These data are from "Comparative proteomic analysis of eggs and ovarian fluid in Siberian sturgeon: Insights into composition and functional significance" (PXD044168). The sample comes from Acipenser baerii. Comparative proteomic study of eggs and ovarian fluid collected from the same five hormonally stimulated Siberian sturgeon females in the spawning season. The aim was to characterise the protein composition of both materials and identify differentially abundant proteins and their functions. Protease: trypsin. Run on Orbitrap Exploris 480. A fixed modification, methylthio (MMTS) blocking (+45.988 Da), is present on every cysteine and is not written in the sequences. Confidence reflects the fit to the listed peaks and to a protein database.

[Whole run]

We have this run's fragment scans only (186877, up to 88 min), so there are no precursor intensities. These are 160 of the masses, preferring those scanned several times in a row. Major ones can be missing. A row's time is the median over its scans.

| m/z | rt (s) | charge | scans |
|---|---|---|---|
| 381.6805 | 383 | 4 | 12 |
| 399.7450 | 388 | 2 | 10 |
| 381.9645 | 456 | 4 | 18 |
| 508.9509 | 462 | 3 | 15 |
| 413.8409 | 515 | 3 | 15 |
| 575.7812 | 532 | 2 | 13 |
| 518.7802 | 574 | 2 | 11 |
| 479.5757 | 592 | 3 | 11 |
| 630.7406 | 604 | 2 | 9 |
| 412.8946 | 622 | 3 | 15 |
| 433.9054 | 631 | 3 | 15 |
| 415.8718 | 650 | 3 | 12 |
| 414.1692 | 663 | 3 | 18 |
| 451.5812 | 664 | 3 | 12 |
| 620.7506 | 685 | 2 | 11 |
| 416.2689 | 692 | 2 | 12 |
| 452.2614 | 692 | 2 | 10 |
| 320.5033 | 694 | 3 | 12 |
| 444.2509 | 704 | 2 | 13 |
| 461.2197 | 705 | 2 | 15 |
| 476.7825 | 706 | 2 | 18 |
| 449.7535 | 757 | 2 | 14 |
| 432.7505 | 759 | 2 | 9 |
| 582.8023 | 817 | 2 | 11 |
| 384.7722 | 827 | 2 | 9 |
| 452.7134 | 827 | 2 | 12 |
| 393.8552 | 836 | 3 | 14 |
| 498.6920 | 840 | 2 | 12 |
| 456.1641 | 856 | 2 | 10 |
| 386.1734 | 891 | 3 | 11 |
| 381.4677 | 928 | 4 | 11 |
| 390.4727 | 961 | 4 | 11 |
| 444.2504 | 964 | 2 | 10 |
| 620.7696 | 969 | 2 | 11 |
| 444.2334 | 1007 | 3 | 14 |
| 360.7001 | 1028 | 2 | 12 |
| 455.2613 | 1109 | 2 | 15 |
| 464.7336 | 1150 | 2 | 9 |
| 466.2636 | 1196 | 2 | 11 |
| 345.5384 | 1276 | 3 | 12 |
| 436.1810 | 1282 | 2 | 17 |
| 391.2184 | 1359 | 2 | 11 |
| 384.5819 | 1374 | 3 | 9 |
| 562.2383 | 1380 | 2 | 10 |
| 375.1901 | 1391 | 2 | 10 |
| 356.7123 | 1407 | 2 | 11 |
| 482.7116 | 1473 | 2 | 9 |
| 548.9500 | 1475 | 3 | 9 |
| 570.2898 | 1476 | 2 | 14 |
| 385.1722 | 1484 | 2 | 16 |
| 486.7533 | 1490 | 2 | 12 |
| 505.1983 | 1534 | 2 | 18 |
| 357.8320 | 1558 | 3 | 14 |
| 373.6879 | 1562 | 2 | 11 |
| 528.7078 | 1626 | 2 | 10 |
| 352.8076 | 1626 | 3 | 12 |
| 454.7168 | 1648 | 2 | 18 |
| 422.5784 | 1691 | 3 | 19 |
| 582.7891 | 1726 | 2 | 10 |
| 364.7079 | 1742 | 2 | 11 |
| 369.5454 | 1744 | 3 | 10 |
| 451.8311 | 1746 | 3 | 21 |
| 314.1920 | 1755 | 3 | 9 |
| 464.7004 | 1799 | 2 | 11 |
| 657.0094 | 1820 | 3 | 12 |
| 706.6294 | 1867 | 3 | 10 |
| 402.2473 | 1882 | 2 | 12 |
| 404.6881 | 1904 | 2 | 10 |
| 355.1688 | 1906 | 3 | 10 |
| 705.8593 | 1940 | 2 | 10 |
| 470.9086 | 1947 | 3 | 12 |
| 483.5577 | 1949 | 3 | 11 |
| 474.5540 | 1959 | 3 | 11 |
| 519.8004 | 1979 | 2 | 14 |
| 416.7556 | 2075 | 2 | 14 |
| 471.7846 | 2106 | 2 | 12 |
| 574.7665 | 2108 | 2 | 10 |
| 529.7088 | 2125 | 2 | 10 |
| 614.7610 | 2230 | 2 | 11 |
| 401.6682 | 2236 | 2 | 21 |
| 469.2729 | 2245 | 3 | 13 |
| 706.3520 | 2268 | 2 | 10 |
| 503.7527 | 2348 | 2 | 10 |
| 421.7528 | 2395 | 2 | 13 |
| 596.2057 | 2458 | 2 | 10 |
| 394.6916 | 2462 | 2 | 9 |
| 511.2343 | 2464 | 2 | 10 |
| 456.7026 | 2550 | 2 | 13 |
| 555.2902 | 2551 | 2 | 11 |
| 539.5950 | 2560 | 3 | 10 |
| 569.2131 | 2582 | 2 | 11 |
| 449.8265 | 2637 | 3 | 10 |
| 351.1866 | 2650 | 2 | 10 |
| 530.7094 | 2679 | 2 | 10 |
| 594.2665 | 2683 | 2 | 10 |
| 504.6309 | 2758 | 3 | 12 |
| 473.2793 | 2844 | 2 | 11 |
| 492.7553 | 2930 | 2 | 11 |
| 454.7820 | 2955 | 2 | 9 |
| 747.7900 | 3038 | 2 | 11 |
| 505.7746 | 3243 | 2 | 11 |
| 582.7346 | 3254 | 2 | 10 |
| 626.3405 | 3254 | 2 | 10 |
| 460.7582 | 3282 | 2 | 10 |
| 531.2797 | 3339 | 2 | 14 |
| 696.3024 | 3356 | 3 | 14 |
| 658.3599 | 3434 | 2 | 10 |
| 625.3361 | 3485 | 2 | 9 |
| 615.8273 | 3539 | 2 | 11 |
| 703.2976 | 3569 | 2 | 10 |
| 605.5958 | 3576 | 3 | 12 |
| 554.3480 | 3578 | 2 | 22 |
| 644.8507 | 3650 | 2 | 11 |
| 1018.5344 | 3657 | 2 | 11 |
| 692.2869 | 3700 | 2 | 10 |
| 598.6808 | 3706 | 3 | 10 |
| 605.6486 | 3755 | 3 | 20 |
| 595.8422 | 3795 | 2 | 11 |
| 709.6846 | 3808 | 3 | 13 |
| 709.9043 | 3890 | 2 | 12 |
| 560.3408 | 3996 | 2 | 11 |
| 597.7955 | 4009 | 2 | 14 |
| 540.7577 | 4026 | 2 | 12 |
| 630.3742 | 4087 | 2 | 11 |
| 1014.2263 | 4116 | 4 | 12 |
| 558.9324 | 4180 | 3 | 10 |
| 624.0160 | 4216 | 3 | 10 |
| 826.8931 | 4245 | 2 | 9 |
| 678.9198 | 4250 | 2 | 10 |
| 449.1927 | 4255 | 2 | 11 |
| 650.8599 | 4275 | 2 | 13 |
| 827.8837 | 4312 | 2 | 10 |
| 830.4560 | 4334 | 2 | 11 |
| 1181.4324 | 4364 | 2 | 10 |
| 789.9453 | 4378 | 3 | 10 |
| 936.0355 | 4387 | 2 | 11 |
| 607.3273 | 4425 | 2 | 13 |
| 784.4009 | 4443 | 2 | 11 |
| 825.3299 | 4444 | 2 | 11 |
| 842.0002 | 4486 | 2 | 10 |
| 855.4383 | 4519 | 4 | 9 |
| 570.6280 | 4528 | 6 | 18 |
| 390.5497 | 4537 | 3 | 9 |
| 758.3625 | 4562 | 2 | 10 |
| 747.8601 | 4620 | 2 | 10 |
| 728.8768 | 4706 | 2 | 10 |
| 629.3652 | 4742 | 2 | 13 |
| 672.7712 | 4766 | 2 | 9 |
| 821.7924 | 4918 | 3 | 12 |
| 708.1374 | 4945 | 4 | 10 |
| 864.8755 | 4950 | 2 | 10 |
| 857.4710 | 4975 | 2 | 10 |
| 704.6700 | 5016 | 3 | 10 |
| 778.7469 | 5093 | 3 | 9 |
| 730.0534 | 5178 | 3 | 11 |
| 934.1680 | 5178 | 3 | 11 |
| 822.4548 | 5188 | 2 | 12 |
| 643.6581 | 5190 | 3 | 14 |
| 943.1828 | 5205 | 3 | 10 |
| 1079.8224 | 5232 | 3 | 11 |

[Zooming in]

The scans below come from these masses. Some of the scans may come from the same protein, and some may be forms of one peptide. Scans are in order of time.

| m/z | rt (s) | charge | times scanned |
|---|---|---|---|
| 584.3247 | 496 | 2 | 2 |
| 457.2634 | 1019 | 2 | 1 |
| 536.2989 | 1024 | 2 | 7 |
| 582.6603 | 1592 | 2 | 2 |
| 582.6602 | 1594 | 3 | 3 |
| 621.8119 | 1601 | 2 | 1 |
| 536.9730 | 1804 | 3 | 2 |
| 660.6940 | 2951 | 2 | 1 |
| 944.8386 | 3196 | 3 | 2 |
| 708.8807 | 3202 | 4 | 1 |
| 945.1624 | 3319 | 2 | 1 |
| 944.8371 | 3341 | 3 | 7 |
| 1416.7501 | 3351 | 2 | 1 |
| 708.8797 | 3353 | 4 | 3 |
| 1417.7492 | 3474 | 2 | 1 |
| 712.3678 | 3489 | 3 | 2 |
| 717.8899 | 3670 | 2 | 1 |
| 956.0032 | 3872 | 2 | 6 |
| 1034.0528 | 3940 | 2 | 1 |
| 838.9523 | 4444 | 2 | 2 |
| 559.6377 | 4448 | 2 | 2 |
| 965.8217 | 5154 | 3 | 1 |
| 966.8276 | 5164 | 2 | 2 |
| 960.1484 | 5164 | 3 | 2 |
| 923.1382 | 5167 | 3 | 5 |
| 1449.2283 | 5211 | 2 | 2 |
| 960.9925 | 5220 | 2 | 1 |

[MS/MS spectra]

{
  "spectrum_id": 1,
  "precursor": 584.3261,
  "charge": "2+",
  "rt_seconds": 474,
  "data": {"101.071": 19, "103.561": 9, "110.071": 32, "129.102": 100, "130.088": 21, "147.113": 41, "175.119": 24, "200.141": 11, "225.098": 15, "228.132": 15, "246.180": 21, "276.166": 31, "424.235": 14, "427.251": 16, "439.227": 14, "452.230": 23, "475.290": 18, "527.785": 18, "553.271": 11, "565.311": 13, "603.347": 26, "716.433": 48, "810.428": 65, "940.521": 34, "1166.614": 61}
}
Best candidate: LNSHIQTQVK
Chance of being right: 99%
Peak identities:
mz,ion
101.071,Q immonium
110.071,H immonium
129.102,y1-H2O+
130.088,y1-NH3+
147.113,y1+
200.141,a2+
225.098,internal SH
228.132,b2+
246.180,y2+
427.251,y7++
452.230,b4+
475.290,y4+
527.785,y9++
565.311,b5+
603.347,y5+
716.433,y6+
940.521,y8+

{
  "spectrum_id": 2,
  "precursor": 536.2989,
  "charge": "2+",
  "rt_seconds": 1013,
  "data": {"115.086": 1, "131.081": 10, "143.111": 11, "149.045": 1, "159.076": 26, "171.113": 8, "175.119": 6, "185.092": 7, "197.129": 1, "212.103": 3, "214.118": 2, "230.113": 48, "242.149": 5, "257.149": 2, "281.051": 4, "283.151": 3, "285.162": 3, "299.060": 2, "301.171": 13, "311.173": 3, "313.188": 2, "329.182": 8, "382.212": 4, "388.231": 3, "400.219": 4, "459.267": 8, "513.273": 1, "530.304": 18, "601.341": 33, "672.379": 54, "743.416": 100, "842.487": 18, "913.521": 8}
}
Best candidate: SAAVAAAAANVR
Chance of being right: 99%
Peak identities:
mz,ion
131.081,a2+
159.076,b2+
171.113,internal AV
175.119,y1+
212.103,b3-H2O+
214.118,internal NV
230.113,b3+
242.149,internal AAV
301.171,y6++
311.173,b4-H2O+
313.188,internal AAVA
329.182,b4+
382.212,b5-H2O+
388.231,y3+
400.219,b5+
459.267,y4+
513.273,y5-NH3+
530.304,y5+
601.341,y6+
672.379,y7+
743.416,y8+
842.487,y9+
913.521,y10+

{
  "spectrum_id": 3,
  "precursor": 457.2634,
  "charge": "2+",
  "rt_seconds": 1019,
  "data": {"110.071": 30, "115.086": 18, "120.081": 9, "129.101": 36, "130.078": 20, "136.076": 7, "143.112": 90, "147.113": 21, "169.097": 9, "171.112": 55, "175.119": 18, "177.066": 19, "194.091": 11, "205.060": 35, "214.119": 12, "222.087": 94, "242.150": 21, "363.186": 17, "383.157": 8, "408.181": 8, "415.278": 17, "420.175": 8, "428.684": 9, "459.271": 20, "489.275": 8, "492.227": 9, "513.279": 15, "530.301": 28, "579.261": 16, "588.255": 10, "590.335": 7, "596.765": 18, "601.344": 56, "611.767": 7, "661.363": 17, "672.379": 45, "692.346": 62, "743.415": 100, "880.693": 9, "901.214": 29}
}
Against scan 2, this peptide measures about 158.07 Da lighter. The peaks in common include that scan's y1+, y4+, y5+, y6+, y7+ and y8+. Moved by the same mass: scan 2's b4+ to 171.112 (b2+ here), b5+ to 242.150 (b3+ here).
Best candidate: AVAAAAANVR
Chance of being right: 99%
Peak identities:
mz,ion
171.112,b2+
175.119,y1+
214.119,internal AAA
242.150,b3+
459.271,y4+
513.279,y5-NH3+
530.301,y5+
601.344,y6+
672.379,y7+
743.415,y8+

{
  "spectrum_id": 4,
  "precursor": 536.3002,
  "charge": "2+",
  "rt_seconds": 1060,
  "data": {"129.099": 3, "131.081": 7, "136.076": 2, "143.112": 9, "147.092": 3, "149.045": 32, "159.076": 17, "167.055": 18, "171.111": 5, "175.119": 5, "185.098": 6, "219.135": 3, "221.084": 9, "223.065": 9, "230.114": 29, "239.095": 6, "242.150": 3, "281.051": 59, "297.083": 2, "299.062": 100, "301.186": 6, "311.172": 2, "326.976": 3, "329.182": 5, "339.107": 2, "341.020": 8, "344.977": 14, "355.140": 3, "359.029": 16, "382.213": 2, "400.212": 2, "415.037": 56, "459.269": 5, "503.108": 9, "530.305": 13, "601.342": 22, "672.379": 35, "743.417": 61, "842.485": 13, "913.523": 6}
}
Same precursor as scan 2. Shared peaks include that scan's y1+, y4+, y5+, y6+, y7+, y8+, y9+ and y10+.
Best candidate: SAAVAAAAANVR
Chance of being right: 99%
Peak identities:
mz,ion
131.081,a2+
159.076,b2+
175.119,y1+
230.114,b3+
242.150,internal AAV
301.186,a4+
311.172,b4-H2O+
329.182,b4+
382.213,b5-H2O+
459.269,y4+
530.305,y5+
601.342,y6+
672.379,y7+
743.417,y8+
842.485,y9+
913.523,y10+

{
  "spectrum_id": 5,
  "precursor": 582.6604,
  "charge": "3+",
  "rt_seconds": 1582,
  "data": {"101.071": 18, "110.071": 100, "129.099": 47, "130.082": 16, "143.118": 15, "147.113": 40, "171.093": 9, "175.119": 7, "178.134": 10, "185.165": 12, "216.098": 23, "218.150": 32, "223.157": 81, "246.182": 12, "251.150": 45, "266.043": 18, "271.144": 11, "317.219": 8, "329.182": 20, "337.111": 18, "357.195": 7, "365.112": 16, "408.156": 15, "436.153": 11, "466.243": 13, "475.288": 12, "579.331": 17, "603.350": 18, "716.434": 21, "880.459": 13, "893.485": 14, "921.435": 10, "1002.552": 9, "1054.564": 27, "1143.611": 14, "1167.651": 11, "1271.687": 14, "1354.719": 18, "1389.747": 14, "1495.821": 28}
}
Relative to scan 1, this peptide measures about 578.32 Da heavier. Recurring here: that scan's y1+, y2+, y4+, y5+ and y6+.
Best candidate: HISQLLNSHIQTQVK
Chance of being right: 99%
Peak identities:
mz,ion
101.071,Q immonium
110.071,H immonium
147.113,y1+
216.098,internal SQ
223.157,a2+
246.182,y2+
251.150,b2+
329.182,internal ISQ
466.243,b4+
475.288,y4+
579.331,b5+
603.350,y5+
716.434,y6+
893.485,b8+
1054.564,y9+
1167.651,y10+
1271.687,b11+
1354.719,b12-H2O+
1495.821,y13+

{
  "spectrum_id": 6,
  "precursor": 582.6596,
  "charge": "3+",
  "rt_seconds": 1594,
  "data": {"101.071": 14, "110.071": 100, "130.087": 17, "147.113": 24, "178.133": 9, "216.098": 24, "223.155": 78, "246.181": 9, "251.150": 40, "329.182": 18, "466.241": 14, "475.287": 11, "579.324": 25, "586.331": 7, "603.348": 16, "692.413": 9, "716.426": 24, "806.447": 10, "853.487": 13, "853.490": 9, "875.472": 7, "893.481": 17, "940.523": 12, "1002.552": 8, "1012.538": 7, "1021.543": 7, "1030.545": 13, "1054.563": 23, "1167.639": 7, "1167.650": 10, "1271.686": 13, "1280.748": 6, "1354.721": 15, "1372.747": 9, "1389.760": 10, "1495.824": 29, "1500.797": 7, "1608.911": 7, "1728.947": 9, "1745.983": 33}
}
Same precursor as scan 5 and at about the same time. The peaks in common include scan 5's y1+, y2+, y4+, y5+, y6+, y9+, y10+ and y13+.
Best candidate: HISQLLNSHIQTQVK
Chance of being right: 99%
Peak identities:
mz,ion
101.071,Q immonium
110.071,H immonium
130.087,y1-NH3+
147.113,y1+
216.098,internal SQ
223.155,a2+
246.181,y2+
251.150,b2+
329.182,internal ISQ
466.241,b4+
475.287,y4+
579.324,b5+
603.348,y5+
692.413,b6+
716.426,y6+
806.447,b7+
853.490,y7+
875.472,b8-H2O+
893.481,b8+
940.523,y8+
1002.552,a9+
1012.538,b9-H2O+
1030.545,b9+
1054.563,y9+
1167.650,y10+
1271.686,b11+
1280.748,y11+
1354.721,b12-H2O+
1372.747,b12+
1495.824,y13+
1500.797,b13+
1608.911,y14+

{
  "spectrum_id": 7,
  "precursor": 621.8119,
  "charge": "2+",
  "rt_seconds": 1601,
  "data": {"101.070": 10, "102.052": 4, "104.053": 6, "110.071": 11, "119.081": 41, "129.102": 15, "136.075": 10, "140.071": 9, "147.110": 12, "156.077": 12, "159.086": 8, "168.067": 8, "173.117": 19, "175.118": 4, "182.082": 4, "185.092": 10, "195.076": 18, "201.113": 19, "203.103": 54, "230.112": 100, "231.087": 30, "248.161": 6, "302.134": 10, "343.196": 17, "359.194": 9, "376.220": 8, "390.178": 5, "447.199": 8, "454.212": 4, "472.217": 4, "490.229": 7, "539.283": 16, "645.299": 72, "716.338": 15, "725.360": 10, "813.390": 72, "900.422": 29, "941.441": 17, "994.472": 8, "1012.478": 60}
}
Best candidate: TQLSPAPTGSFH
Chance of being right: 99%
Peak identities:
mz,ion
101.070,Q immonium
110.071,H immonium
156.077,y1+
185.092,internal SP
230.112,b2+
343.196,b3+
390.178,y3+
447.199,y4+
490.229,internal PTGSF
645.299,y6+
716.338,y7+
813.390,y8+
900.422,y9+

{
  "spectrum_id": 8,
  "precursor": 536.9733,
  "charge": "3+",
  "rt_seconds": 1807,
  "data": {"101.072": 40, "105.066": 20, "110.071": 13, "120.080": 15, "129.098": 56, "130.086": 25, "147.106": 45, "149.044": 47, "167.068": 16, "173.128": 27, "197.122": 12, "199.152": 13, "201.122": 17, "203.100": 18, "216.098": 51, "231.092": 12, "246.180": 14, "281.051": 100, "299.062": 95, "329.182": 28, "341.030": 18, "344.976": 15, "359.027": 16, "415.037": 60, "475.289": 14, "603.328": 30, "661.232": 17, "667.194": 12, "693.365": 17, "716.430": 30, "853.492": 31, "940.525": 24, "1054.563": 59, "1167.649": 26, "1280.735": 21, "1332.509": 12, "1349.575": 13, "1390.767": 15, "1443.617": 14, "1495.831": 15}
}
Relative to scan 6, the neutral mass is about 137.06 Da lighter. Recurring here: scan 6's y4+, y6+, y7+, y8+, y9+, y10+, y11+ and y13+. Shifted by that mass: scan 6's b4+ to 329.182 (b3+ here).
Best candidate: ISQLLNSHIQTQVK
Chance of being right: 99%
Peak identities:
mz,ion
101.072,Q immonium
110.071,H immonium
130.086,y1-NH3+
173.128,a2+
201.122,b2+
246.180,y2+
329.182,b3+
475.289,y4+
716.430,y6+
853.492,y7+
940.525,y8+
1054.563,y9+
1167.649,y10+
1280.735,y11+
1390.767,y12-H2O+
1495.831,y13+

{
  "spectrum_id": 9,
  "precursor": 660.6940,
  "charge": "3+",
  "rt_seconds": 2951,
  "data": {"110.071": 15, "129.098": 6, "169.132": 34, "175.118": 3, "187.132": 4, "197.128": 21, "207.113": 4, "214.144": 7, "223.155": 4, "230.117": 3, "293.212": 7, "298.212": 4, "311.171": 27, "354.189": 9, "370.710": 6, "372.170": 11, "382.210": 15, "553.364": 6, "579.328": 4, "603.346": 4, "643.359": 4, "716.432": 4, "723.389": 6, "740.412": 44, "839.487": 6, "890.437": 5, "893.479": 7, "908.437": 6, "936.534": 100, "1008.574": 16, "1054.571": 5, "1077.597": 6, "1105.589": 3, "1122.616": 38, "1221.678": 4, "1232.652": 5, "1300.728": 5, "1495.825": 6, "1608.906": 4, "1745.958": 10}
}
Against scan 5, this peptide measures about 234.10 Da heavier. Shared peaks include that scan's y5+, y6+, y9+ and y13+.
Best candidate: SFHISQLLNSHIQTQVK
Chance of being right: 85%
Other possibilities: other (confidence 15%)
Peak identities:
mz,ion
110.071,H immonium
207.113,a2+
372.170,b3+
603.346,y5+
716.432,y6+
1054.571,y9+
1495.825,y13+
1608.906,y14+
1745.958,y15+

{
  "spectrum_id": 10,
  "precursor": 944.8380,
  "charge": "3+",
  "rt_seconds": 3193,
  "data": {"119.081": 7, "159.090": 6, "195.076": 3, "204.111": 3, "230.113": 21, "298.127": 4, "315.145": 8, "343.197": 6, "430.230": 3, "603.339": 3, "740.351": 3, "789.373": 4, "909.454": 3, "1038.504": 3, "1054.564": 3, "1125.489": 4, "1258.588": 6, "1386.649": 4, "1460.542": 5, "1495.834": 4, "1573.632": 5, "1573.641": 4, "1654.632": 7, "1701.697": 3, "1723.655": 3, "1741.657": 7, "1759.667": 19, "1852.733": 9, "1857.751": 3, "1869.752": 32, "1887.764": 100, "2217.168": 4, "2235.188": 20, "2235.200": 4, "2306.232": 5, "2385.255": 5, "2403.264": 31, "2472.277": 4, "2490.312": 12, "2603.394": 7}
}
Compared with scan 7, this peptide measures about 1589.88 Da heavier. Shared peaks include scan 7's b2+ and b3+. Moved by the same mass: that scan's y6+ to 2235.188 (y20+ here), y7+ to 2306.232 (y21+ here), y8+ to 2403.264 (y22+ here), y9+ to 2490.312 (y23+ here).
Best candidate: TQLSPAPTGSFHISQLLNSHIQTQVK
Chance of being right: 90%
Peak identities:
mz,ion
230.113,b2+
343.197,b3+
430.230,b4+
1054.564,y9+
1495.834,y13+
2217.168,y20-H2O+
2235.188,y20+
2306.232,y21+
2385.255,y22-H2O+
2403.264,y22+
2490.312,y23+
2603.394,y24+

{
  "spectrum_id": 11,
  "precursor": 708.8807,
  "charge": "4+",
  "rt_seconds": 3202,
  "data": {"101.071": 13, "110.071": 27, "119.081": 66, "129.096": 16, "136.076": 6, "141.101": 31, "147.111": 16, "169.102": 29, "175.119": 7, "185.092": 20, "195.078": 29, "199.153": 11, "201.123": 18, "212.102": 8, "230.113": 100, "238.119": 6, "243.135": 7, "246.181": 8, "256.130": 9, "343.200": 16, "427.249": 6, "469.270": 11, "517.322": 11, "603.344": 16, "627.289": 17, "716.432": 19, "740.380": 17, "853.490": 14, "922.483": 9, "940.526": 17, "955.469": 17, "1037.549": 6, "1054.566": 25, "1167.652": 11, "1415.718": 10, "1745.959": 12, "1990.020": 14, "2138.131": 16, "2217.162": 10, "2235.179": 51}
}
Same neutral mass as scan 10, at another charge and at about the same time. Recurring here: scan 10's b2+, b3+, y9+ and y20+.
Best candidate: TQLSPAPTGSFHISQLLNSHIQTQVK
Chance of being right: 99%
Peak identities:
mz,ion
101.071,Q immonium
110.071,H immonium
147.111,y1+
185.092,internal SP
201.123,internal LS
212.102,b2-H2O+
230.113,b2+
238.119,internal SPA-H2O
246.181,y2+
256.130,internal SPA
343.200,b3+
427.249,y7++
603.344,y5+
627.289,internal PTGSFH
716.432,y6+
853.490,y7+
940.526,y8+
1037.549,y9-NH3+
1054.566,y9+
1167.652,y10+
1745.959,y15+
2138.131,y19+
2217.162,y20-H2O+
2235.179,y20+

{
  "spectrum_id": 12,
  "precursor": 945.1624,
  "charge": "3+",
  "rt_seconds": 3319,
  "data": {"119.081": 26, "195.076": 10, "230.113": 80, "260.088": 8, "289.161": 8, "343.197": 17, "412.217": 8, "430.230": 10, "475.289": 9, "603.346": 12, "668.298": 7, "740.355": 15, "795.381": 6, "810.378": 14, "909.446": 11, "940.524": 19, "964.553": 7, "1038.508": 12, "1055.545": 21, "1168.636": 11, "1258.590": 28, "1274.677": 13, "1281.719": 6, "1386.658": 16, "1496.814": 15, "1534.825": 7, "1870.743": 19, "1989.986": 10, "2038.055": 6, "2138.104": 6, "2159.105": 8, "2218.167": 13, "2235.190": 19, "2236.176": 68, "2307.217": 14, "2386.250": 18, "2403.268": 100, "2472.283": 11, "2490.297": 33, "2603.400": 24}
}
Against scan 11, the neutral mass is about 0.97 Da heavier. The peaks in common include scan 11's b2+, b3+, y5+ and y8+. Shifted by that mass: scan 11's y9+ to 1055.545, y10+ to 1168.636, y20+ to 2236.176.
Best candidate: TQLSPAPTGSFHISQLLN[Deamidated]SHIQTQVK
Chance of being right: 98%
Peak identities:
mz,ion
230.113,b2+
343.197,b3+
412.217,b4-H2O+
430.230,b4+
475.289,y4+
603.346,y5+
940.524,y8+
1055.545,y9+
1168.636,y10+
1281.719,y11+
1496.814,y13+
2038.055,y18+
2218.167,y20-H2O+
2236.176,y20+
2307.217,y21+
2386.250,y22-H2O+

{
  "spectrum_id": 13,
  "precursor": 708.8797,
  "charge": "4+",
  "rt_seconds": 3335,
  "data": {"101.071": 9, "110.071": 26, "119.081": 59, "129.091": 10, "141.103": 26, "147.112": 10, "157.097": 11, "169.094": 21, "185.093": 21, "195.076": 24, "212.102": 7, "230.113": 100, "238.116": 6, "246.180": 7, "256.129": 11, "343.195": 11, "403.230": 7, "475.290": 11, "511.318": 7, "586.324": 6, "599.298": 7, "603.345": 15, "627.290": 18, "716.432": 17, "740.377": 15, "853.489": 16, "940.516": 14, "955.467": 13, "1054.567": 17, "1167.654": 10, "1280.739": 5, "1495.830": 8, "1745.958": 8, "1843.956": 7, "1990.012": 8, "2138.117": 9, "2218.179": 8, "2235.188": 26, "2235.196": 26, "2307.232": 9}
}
Same neutral mass as scan 10, at another charge, but 2 min later. Shared peaks include that scan's b2+, b3+, y9+, y13+ and y20+.
Best candidate: TQLSPAPTGSFHISQLLNSHIQTQVK
Chance of being right: 99%
Peak identities:
mz,ion
101.071,Q immonium
110.071,H immonium
147.112,y1+
157.097,internal SP-CO
185.093,internal SP
212.102,b2-H2O+
230.113,b2+
238.116,internal SPA-H2O
246.180,y2+
256.129,internal SPA
343.195,b3+
475.290,y4+
586.324,y5-NH3+
603.345,y5+
627.290,internal PTGSFH
716.432,y6+
853.489,y7+
940.516,y8+
1054.567,y9+
1167.654,y10+
1280.739,y11+
1495.830,y13+
1745.958,y15+
2138.117,y19+
2218.179,y20-NH3+
2235.188,y20+

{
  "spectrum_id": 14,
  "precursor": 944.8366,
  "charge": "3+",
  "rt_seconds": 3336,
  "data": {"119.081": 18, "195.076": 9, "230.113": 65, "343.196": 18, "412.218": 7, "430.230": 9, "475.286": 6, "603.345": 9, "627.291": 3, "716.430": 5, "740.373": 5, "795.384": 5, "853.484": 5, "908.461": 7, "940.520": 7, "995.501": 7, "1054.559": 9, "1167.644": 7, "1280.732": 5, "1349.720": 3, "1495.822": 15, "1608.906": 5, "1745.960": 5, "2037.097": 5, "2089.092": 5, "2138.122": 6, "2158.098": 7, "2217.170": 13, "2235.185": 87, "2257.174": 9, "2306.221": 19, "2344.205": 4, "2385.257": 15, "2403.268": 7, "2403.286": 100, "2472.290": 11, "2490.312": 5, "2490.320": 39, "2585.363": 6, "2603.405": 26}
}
Same neutral mass as scan 13, in a different charge state and at about the same time. The peaks in common include that scan's y8+, y9+, y10+, y11+, y13+, y15+, y19+ and y20+.
Best candidate: TQLSPAPTGSFHISQLLNSHIQTQVK
Chance of being right: 99%
Peak identities:
mz,ion
230.113,b2+
343.196,b3+
412.218,b4-H2O+
430.230,b4+
475.286,y4+
603.345,y5+
627.291,internal PTGSFH
716.430,y6+
853.484,y7+
940.520,y8+
1054.559,y9+
1167.644,y10+
1280.732,y11+
1495.822,y13+
1608.906,y14+
1745.960,y15+
2037.097,y18+
2138.122,y19+
2217.170,y20-H2O+
2235.185,y20+
2306.221,y21+
2385.257,y22-H2O+
2403.286,y22+
2472.290,y23-H2O+
2490.312,y23+
2585.363,y24-H2O+
2603.405,y24+

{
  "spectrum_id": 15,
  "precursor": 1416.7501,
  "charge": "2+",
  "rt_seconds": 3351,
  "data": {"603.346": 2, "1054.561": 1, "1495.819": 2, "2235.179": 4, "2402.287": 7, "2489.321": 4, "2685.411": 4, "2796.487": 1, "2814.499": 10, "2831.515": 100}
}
Same neutral mass as scan 14, in a different charge state and at about the same time. Recurring here: that scan's y5+, y9+, y13+ and y20+.
Best candidate: TQLSPAPTGSFHISQLLNSHIQTQVK
Chance of being right: 60%
Other possibilities: other (confidence 40%)
Peak identities:
mz,ion
603.346,y5+
1054.561,y9+
1495.819,y13+
2235.179,y20+

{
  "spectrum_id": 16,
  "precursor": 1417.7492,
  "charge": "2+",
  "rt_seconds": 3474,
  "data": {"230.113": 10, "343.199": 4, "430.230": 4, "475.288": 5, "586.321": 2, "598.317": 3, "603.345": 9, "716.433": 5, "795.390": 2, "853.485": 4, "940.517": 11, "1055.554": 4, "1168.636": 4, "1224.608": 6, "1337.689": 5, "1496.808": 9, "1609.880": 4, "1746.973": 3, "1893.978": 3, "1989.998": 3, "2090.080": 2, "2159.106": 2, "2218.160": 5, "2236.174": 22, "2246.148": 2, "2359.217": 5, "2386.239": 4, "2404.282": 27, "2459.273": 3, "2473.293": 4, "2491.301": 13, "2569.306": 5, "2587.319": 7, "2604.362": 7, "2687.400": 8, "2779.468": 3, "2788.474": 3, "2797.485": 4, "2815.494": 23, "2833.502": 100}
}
Best candidate: TQLSPAPTGSFHISQLLN[Deamidated]SHIQTQVK with an M+1 precursor
Chance of being right: 90%
Peak identities:
mz,ion
230.113,b2+
343.199,b3+
430.230,b4+
475.288,y4+
586.321,y5-NH3+
598.317,b6+
603.345,y5+
716.433,y6+
853.485,y7+
940.517,y8+
1055.554,y9+
1168.636,y10+
1224.608,b12+
1337.689,b13+
1496.808,y13+
1609.880,y14+
1746.973,y15+
1893.978,b18+
2218.160,y20-H2O+
2236.174,y20+
2359.217,b22+
2386.239,y22-H2O+
2404.282,y22+
2473.293,y23-H2O+
2491.301,y23+
2587.319,y24-NH3+
2604.362,y24+
2687.400,b25+
2833.502,precursor+

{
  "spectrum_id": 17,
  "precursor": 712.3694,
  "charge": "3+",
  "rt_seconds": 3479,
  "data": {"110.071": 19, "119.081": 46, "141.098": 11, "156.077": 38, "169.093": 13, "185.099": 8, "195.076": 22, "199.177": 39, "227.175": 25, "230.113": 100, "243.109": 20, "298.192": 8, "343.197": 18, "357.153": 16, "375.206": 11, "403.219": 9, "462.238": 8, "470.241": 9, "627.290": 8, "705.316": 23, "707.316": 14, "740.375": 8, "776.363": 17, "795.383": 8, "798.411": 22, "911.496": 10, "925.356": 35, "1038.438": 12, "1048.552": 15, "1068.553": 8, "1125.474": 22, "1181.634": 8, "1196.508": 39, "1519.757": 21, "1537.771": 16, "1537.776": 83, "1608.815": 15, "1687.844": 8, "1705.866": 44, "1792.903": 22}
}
Compared with scan 14, this peptide measures about 697.40 Da lighter. Shared peaks include that scan's b2+ and b3+. Shifted by that mass: scan 14's y7+ to 156.077 (y1+ here), y9+ to 357.153 (y3+ here), y10+ to 470.241 (y4+ here), y13+ to 798.411 (y7+ here), y14+ to 911.496 (y8+ here).
Best candidate: TQLSPAPTGSFHISQLLNSH
Chance of being right: 99%
Peak identities:
mz,ion
110.071,H immonium
156.077,y1+
227.175,internal LL
230.113,b2+
243.109,y2+
343.197,b3+
357.153,y3+
470.241,y4+
627.290,internal PTGSFH
798.411,y7+
911.496,y8+
1048.552,y9+
1519.757,y14-H2O+
1537.776,y14+
1608.815,y15+
1687.844,y16-H2O+
1705.866,y16+
1792.903,y17+

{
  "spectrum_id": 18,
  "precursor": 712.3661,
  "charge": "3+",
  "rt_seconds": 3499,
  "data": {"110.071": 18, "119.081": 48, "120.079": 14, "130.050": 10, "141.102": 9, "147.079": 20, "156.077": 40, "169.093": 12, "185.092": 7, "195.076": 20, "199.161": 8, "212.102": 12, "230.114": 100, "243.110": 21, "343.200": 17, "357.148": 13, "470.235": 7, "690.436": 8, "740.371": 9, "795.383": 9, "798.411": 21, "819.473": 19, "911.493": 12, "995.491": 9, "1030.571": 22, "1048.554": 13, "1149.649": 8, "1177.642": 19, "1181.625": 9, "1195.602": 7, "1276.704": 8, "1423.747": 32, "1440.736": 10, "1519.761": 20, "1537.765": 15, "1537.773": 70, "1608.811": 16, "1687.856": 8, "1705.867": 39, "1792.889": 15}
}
The same precursor as scan 17 and at about the same time. The peaks in common include scan 17's y4+, y7+, y8+, y9+, y14+, y15+, y16+ and y17+.
Best candidate: TQLSPAPTGSFHISQLLNSH
Chance of being right: 99%
Peak identities:
mz,ion
110.071,H immonium
120.079,F immonium
156.077,y1+
185.092,internal SP
212.102,b2-H2O+
230.114,b2+
243.110,y2+
343.200,b3+
357.148,y3+
470.235,y4+
798.411,y7+
911.493,y8+
1048.554,y9+
1440.736,y13+
1519.761,y14-H2O+
1537.773,y14+
1608.811,y15+
1687.856,y16-H2O+
1705.867,y16+
1792.889,y17+

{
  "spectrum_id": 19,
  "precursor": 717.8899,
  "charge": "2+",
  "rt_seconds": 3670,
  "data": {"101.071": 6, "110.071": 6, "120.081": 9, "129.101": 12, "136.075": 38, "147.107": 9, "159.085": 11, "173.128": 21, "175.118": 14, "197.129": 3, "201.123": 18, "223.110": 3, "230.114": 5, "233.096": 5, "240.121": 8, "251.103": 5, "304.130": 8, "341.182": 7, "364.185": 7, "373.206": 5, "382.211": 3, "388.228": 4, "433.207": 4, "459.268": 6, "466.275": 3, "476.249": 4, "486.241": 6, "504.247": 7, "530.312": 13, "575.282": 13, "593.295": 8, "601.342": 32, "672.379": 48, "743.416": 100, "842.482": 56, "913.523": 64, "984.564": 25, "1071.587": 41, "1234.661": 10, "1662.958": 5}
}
Compared with scan 4, this peptide measures about 363.18 Da heavier. Shared peaks include that scan's y1+, y4+, y5+, y6+, y7+, y8+, y9+ and y10+. Shifted by that mass: scan 4's b3+ to 593.295 (b6+ here).
Best candidate: SLYSAAVAAAAANVR
Chance of being right: 99%
Peak identities:
mz,ion
136.075,Y immonium
173.128,a2+
175.118,y1+
201.123,b2+
230.114,internal SAA
251.103,internal YS
364.185,b3+
388.228,y3+
433.207,b4-H2O+
459.268,y4+
504.247,b5-H2O+
530.312,y5+
575.282,b6-H2O+
593.295,b6+
601.342,y6+
672.379,y7+
743.416,y8+
842.482,y9+
913.523,y10+
984.564,y11+
1071.587,y12+
1234.661,y13+

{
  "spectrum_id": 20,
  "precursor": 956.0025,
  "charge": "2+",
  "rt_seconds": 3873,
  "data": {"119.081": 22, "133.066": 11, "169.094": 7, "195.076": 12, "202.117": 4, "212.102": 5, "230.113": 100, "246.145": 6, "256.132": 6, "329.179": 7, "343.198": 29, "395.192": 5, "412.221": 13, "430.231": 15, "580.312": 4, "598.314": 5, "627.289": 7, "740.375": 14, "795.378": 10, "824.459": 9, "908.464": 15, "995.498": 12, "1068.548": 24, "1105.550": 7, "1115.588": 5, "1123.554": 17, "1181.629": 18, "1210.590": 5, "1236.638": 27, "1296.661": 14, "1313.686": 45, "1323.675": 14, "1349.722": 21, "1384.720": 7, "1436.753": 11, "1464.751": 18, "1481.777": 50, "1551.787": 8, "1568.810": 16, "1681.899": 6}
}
Compared with scan 18, the neutral mass is about 224.09 Da lighter. The peaks in common include scan 18's b2+ and b3+. Shifted by that mass: that scan's y4+ to 246.145 (y2+ here), y9+ to 824.459 (y7+ here), y14+ to 1313.686 (y12+ here), y15+ to 1384.720 (y13+ here), y16+ to 1481.777 (y14+ here).
Best candidate: TQLSPAPTGSFHISQLLN
Chance of being right: 90%
Peak identities:
mz,ion
202.117,a2+
212.102,b2-H2O+
230.113,b2+
246.145,y2+
343.198,b3+
412.221,b4-H2O+
430.231,b4+
580.312,b6-H2O+
598.314,b6+
627.289,internal PTGSFH
824.459,y7+
1115.588,y10+
1296.661,y12-NH3+
1313.686,y12+
1384.720,y13+
1464.751,y14-NH3+
1481.777,y14+
1551.787,y15-NH3+
1568.810,y15+
1681.899,y16+

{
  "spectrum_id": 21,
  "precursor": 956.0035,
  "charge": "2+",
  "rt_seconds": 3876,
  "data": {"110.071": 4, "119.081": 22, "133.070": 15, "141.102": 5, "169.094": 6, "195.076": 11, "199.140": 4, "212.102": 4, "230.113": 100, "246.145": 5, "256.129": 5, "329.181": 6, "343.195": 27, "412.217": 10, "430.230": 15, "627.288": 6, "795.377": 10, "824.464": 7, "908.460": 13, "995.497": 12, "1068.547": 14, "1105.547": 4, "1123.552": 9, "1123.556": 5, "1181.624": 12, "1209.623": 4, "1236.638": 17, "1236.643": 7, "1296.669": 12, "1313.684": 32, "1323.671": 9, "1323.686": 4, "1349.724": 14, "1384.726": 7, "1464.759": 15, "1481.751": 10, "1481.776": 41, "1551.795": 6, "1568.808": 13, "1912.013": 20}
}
Same precursor as scan 20 and at about the same time. The peaks in common include that scan's b3+, b4+, y2+, y7+, y12+, y13+, y14+ and y15+.
Best candidate: TQLSPAPTGSFHISQLLN
Chance of being right: 90%
Peak identities:
mz,ion
110.071,H immonium
212.102,b2-H2O+
230.113,b2+
246.145,y2+
256.129,internal SPA
329.181,internal QLS
343.195,b3+
412.217,b4-H2O+
430.230,b4+
627.288,internal PTGSFH
824.464,y7+
1296.669,y12-NH3+
1313.684,y12+
1384.726,y13+
1464.759,y14-NH3+
1481.776,y14+
1551.795,y15-NH3+
1568.808,y15+

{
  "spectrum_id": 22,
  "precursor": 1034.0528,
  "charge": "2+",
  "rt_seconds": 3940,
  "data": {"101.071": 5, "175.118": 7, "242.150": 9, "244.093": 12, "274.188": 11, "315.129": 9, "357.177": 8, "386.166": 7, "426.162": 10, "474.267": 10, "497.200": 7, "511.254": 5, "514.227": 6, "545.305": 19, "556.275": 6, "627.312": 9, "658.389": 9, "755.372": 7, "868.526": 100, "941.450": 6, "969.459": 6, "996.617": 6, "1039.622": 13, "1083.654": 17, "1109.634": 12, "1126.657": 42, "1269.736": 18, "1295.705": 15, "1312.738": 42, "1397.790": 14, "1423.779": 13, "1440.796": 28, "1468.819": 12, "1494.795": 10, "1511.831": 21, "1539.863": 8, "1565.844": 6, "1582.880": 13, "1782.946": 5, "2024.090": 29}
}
Best candidate: LQDGAAAQWSK[Carbamyl]PLLAAEVR
Chance of being right: 90%
Peak identities:
mz,ion
101.071,Q immonium
175.118,y1+
242.150,b2+
244.093,internal QD
274.188,y2+
315.129,internal DGAA
357.177,b3+
474.267,y4+
545.305,y5+
556.275,b6+
627.312,b7+
658.389,y6+
755.372,b8+
868.526,y8+
941.450,b9+
1039.622,y9+
1109.634,y10-NH3+
1126.657,y10+
1295.705,y11-NH3+
1312.738,y11+
1423.779,y12-NH3+
1440.796,y12+
1494.795,y13-NH3+
1511.831,y13+
1565.844,y14-NH3+
1582.880,y14+

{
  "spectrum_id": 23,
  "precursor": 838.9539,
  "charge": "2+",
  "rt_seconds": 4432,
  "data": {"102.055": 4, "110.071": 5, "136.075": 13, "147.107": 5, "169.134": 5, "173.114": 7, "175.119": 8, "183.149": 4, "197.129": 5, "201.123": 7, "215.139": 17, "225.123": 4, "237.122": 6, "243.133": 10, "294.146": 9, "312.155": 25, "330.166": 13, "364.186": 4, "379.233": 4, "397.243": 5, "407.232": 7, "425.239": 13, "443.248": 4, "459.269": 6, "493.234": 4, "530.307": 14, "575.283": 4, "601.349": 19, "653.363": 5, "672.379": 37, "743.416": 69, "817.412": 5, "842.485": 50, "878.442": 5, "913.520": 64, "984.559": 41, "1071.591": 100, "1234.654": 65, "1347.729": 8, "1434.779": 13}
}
Compared with scan 19, the neutral mass is about 242.13 Da heavier. Shared peaks include that scan's y5+, y7+, y8+, y9+, y10+, y11+, y12+ and y13+. Shifted by that mass: that scan's b2+ to 443.248 (b4+ here).
Best candidate: EISLYSAAVAAAAANVR
Chance of being right: 99%
Peak identities:
mz,ion
102.055,a1+
136.075,Y immonium
175.119,y1+
201.123,internal IS
215.139,a2+
225.123,b2-H2O+
243.133,b2+
312.155,b3-H2O+
330.166,b3+
364.186,internal SLY
425.239,b4-H2O+
443.248,b4+
459.269,y4+
530.307,y5+
672.379,y7+
743.416,y8+
817.412,b8-H2O+
842.485,y9+
913.520,y10+
984.559,y11+
1071.591,y12+
1234.654,y13+
1347.729,y14+
1434.779,y15+

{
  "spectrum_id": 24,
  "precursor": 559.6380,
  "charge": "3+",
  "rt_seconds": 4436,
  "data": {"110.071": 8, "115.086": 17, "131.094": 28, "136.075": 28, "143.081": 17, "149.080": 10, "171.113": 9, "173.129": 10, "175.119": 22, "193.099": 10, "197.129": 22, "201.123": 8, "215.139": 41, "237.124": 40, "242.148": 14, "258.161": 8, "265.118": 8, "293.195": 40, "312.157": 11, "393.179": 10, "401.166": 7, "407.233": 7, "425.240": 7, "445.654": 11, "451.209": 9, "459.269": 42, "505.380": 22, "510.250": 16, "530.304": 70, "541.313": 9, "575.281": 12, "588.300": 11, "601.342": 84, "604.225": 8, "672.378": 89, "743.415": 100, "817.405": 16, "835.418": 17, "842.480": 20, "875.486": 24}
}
The same neutral mass as scan 23, in a different charge state and at about the same time. The peaks in common include scan 23's y1+, y4+, y5+, y7+, y8+ and y9+.
Best candidate: EISLYSAAVAAAAANVR
Chance of being right: 90%
Peak identities:
mz,ion
115.086,internal AA-CO
136.075,Y immonium
143.081,internal AA
171.113,internal AV
173.129,internal IS-CO
175.119,y1+
201.123,internal IS
215.139,a2+
242.148,internal AAV
312.157,b3-H2O+
393.179,internal YSAA
425.240,b4-H2O+
459.269,y4+
530.304,y5+
588.300,b5-H2O+
601.342,y6+
672.378,y7+
743.415,y8+
817.405,b8-H2O+
835.418,b8+
842.480,y9+

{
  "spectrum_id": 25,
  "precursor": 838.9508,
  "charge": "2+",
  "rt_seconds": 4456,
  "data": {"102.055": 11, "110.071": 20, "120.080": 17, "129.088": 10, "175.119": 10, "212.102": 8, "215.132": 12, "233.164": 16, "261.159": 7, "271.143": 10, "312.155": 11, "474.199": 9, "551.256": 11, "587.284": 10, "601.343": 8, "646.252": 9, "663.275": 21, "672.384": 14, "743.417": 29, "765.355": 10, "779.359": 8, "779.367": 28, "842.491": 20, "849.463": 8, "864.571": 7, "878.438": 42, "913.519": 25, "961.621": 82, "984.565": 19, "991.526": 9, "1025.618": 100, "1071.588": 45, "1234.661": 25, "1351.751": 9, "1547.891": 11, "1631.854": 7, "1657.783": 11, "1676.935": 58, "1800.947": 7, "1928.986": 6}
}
Same neutral mass as scan 24, at another charge and at about the same time. Shared peaks include that scan's y1+, y6+, y7+, y8+ and y9+.
Best candidate: EISLYSAAVAAAAANVR
Chance of being right: 99%
Peak identities:
mz,ion
102.055,a1+
175.119,y1+
312.155,b3-H2O+
601.343,y6+
672.384,y7+
743.417,y8+
842.491,y9+
913.519,y10+
984.565,y11+
1071.588,y12+
1234.661,y13+

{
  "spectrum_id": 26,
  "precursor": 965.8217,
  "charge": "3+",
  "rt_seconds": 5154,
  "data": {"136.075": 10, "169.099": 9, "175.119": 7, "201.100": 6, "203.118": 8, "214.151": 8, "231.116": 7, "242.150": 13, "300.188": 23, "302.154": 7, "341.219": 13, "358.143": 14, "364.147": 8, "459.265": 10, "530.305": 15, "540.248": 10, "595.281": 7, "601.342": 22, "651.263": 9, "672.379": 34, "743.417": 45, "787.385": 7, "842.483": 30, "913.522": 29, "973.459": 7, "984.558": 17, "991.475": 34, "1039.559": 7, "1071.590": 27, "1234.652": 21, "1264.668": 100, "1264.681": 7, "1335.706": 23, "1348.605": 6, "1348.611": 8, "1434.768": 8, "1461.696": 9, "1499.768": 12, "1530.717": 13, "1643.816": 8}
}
Compared with scan 23, this peptide measures about 1218.55 Da heavier. The peaks in common include that scan's y7+, y8+, y9+, y10+, y11+, y12+, y13+ and y15+. Moved by the same mass: that scan's b2+ to 1461.696 (b13+ here).
Best candidate: QIVPTCVGFPMEISLYSAAVAAAAANVR
Chance of being right: 98%
Peak identities:
mz,ion
136.075,Y immonium
175.119,y1+
242.150,b2+
341.219,b3+
358.143,internal PME
459.265,y4+
530.305,y5+
601.342,y6+
651.263,internal PTCVGF
672.379,y7+
743.417,y8+
787.385,b7+
842.483,y9+
913.522,y10+
973.459,b9-H2O+
984.558,y11+
991.475,b9+
1071.590,y12+
1234.652,y13+
1348.611,b12+
1434.768,y15+
1461.696,b13+
1530.717,b14-H2O+

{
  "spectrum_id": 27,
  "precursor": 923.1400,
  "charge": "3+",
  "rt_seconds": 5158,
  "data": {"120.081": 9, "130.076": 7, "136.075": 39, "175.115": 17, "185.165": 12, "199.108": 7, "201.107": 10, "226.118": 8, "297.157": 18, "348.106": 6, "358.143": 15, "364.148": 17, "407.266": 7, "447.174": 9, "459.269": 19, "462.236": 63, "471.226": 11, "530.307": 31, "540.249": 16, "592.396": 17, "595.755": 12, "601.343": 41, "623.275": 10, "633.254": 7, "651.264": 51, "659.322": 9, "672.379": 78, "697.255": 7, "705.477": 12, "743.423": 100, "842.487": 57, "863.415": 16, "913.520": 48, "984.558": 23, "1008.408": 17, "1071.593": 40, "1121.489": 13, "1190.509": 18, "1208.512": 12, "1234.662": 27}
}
Against scan 26, this peptide measures about 128.05 Da lighter. Recurring here: that scan's y6+, y7+, y8+, y9+, y10+, y11+, y12+ and y13+. Shifted by that mass: scan 26's b9+ to 863.415 (b8+ here).
Best candidate: IVPTCVGFPMEISLYSAAVAAAAANVR
Chance of being right: 99%
Peak identities:
mz,ion
120.081,F immonium
136.075,Y immonium
175.115,y1+
185.165,a2+
199.108,internal PT
348.106,internal PTC
358.143,internal PME
447.174,internal VPTC
459.269,y4+
471.226,internal PMEI
530.307,y5+
601.343,y6+
651.264,internal PTCVGF
659.322,b6+
672.379,y7+
743.423,y8+
842.487,y9+
863.415,b8+
913.520,y10+
984.558,y11+
1071.593,y12+
1234.662,y13+

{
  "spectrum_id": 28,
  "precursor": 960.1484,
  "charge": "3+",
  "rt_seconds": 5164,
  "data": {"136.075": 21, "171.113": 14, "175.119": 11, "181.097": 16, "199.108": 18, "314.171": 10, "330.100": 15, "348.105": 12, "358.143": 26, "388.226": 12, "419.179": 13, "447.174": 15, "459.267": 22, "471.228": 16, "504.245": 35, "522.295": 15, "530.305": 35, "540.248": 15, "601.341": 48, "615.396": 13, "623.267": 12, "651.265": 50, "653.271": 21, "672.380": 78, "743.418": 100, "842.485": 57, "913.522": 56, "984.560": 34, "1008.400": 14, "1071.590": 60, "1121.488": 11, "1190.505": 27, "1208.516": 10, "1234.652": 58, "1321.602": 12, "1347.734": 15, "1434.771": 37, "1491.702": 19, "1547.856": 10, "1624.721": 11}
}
Compared with scan 26, the neutral mass is about 17.02 Da lighter. The peaks in common include that scan's y7+, y8+, y9+, y10+, y11+, y12+, y13+ and y15+.
Best candidate: [Gln->pyro-Glu]-QIVPTCVGFPMEISLYSAAVAAAAANVR
Chance of being right: 99%
Peak identities:
mz,ion
136.075,Y immonium
171.113,internal AV
175.119,y1+
181.097,internal PT-H2O
199.108,internal PT
348.105,internal PTC
358.143,internal PME
388.226,y3+
447.174,internal VPTC
459.267,y4+
471.228,internal PMEI
522.295,b5+
530.305,y5+
601.341,y6+
651.265,internal PTCVGF
672.380,y7+
743.418,y8+
842.485,y9+
913.522,y10+
984.560,y11+
1071.590,y12+
1234.652,y13+
1347.734,y14+
1434.771,y15+
1547.856,y16+

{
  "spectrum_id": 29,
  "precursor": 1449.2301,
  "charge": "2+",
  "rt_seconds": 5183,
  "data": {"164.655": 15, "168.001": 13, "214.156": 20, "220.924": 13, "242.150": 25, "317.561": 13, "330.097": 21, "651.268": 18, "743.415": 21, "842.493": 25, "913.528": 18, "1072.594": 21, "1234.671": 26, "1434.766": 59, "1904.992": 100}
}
Best candidate: QIVPTCVGFPMEISLYSAAVAAAAANVR with an M+2 precursor
Chance of being right: 85%
Other possibilities: other (confidence 15%)
Peak identities:
mz,ion
214.156,a2+
242.150,b2+
651.268,internal PTCVGF
743.415,y8+
842.493,y9+
913.528,y10+
1234.671,y13+
1434.766,y15+
1904.992,y19+

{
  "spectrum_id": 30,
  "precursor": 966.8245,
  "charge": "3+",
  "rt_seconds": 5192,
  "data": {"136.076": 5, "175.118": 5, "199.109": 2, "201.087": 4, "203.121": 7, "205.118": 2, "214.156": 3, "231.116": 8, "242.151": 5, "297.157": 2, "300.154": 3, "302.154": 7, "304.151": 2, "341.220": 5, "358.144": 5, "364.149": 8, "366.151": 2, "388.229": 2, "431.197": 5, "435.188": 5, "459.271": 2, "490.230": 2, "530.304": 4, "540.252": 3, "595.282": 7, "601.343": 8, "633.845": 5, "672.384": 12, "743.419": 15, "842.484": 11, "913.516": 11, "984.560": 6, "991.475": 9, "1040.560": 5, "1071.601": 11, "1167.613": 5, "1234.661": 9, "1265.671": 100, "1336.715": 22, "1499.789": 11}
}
Best candidate: QIVPTCVGFPMEISLYSAAVAAAAANVR with an M+3 precursor
Chance of being right: 99%
Peak identities:
mz,ion
136.076,Y immonium
175.118,y1+
214.156,a2+
242.151,b2+
341.220,b3+
358.144,internal PME
388.229,y3+
459.271,y4+
530.304,y5+
601.343,y6+
672.384,y7+
743.419,y8+
842.484,y9+
913.516,y10+
984.560,y11+
991.475,b9+
1071.601,y12+
1234.661,y13+

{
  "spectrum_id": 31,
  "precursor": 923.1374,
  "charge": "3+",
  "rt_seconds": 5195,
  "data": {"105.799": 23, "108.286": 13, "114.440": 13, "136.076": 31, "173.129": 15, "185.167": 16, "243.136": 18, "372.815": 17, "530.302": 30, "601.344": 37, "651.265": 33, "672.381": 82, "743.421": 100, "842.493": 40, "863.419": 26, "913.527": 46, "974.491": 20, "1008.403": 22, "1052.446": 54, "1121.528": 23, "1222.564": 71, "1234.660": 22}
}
Same precursor as scan 27. Shared peaks include that scan's b8+, y5+, y6+, y7+, y8+, y9+, y10+ and y13+.
Best candidate: IVPTCVGFPMEISLYSAAVAAAAANVR
Chance of being right: 90%
Peak identities:
mz,ion
136.076,Y immonium
185.167,a2+
243.136,internal EI
530.302,y5+
601.344,y6+
651.265,internal PTCVGF
672.381,y7+
743.421,y8+
842.493,y9+
863.419,b8+
913.527,y10+
1234.660,y13+

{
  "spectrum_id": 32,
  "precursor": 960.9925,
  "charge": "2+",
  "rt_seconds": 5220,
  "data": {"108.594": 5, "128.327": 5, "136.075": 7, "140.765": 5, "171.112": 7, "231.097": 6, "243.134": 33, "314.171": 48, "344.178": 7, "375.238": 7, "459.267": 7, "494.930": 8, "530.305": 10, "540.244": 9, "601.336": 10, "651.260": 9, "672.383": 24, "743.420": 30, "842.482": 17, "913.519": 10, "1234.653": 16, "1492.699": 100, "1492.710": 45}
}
Relative to scan 23, the neutral mass is about 244.08 Da heavier. Shared peaks include that scan's y4+, y5+, y7+, y8+, y9+, y10+ and y13+.
Best candidate: PM[Oxidation]EISLYSAAVAAAAANVR
Chance of being right: 90%
Peak identities:
mz,ion
136.075,Y immonium
459.267,y4+
530.305,y5+
601.336,y6+
672.383,y7+
743.420,y8+
842.482,y9+
913.519,y10+
1234.653,y13+

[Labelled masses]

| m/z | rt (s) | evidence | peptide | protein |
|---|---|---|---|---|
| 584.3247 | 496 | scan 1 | LNSHIQTQVK | Vitellogenin (A0A662YPP2) |
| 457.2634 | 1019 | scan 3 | AVAAAAANVR | Vitellogenin (A0A662YPP2) |
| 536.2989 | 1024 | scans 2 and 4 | SAAVAAAAANVR | Vitellogenin (A0A662YPP2) |
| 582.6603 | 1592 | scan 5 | HISQLLNSHIQTQVK | Vitellogenin (A0A662YPP2) |
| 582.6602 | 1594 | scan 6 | HISQLLNSHIQTQVK | Vitellogenin (A0A662YPP2) |
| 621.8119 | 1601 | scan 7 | TQLSPAPTGSFH | Vitellogenin (A0A662YPP2) |
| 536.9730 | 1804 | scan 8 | ISQLLNSHIQTQVK | Vitellogenin (A0A662YPP2) |
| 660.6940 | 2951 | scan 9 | SFHISQLLNSHIQTQVK | Vitellogenin (A0A662YPP2) |
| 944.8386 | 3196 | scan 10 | TQLSPAPTGSFHISQLLNSHIQTQVK | Vitellogenin (A0A662YPP2) |
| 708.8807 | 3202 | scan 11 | TQLSPAPTGSFHISQLLNSHIQTQVK | Vitellogenin (A0A662YPP2) |
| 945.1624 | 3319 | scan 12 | TQLSPAPTGSFHISQLLN[Deamidated]SHIQTQVK | Vitellogenin (A0A662YPP2) |
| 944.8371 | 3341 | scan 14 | TQLSPAPTGSFHISQLLNSHIQTQVK | Vitellogenin (A0A662YPP2) |
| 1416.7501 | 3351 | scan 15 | TQLSPAPTGSFHISQLLNSHIQTQVK (uncertain) | Vitellogenin (A0A662YPP2), if the peptide is right |
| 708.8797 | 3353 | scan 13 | TQLSPAPTGSFHISQLLNSHIQTQVK | Vitellogenin (A0A662YPP2) |
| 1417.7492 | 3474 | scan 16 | TQLSPAPTGSFHISQLLN[Deamidated]SHIQTQVK with an M+1 precursor | Vitellogenin (A0A662YPP2) |
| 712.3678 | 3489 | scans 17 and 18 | TQLSPAPTGSFHISQLLNSH | Vitellogenin (A0A662YPP2) |
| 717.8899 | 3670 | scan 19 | SLYSAAVAAAAANVR | Vitellogenin (A0A662YPP2) |
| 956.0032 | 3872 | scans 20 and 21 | TQLSPAPTGSFHISQLLN | Vitellogenin (A0A662YPP2) |
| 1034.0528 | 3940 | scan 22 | LQDGAAAQWSK[Carbamyl]PLLAAEVR | Vitellogenin (A0A662YPP2) |
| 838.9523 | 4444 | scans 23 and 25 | EISLYSAAVAAAAANVR | Vitellogenin (A0A662YPP2) |
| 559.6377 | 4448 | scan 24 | EISLYSAAVAAAAANVR | Vitellogenin (A0A662YPP2) |
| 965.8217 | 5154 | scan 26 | QIVPTCVGFPMEISLYSAAVAAAAANVR | Vitellogenin (A0A662YPP2) |
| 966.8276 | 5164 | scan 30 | QIVPTCVGFPMEISLYSAAVAAAAANVR with an M+3 precursor | Vitellogenin (A0A662YPP2) |
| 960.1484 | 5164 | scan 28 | [Gln->pyro-Glu]-QIVPTCVGFPMEISLYSAAVAAAAANVR | Vitellogenin (A0A662YPP2) |
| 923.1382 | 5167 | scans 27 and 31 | IVPTCVGFPMEISLYSAAVAAAAANVR | Vitellogenin (A0A662YPP2) |
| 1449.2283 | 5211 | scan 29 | QIVPTCVGFPMEISLYSAAVAAAAANVR with an M+2 precursor | Vitellogenin (A0A662YPP2) |
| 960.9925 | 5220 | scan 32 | PM[Oxidation]EISLYSAAVAAAAANVR | Vitellogenin (A0A662YPP2) |

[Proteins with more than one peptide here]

- Scans 1, 2, 3, 4, 5, 6, 7, 8, 9, 10, 11, 12, 13, 14, 16, 17, 18, 19, 20, 21, 22, 23, 24, 25, 26, 27, 28, 29, 30, 31 and 32: 16 peptides of Vitellogenin (EOD39_12989, A0A662YPP2, Acipenser ruthenus). These scans cover residues 768-840 of its 1635 residues. Scan 15 may belong here too.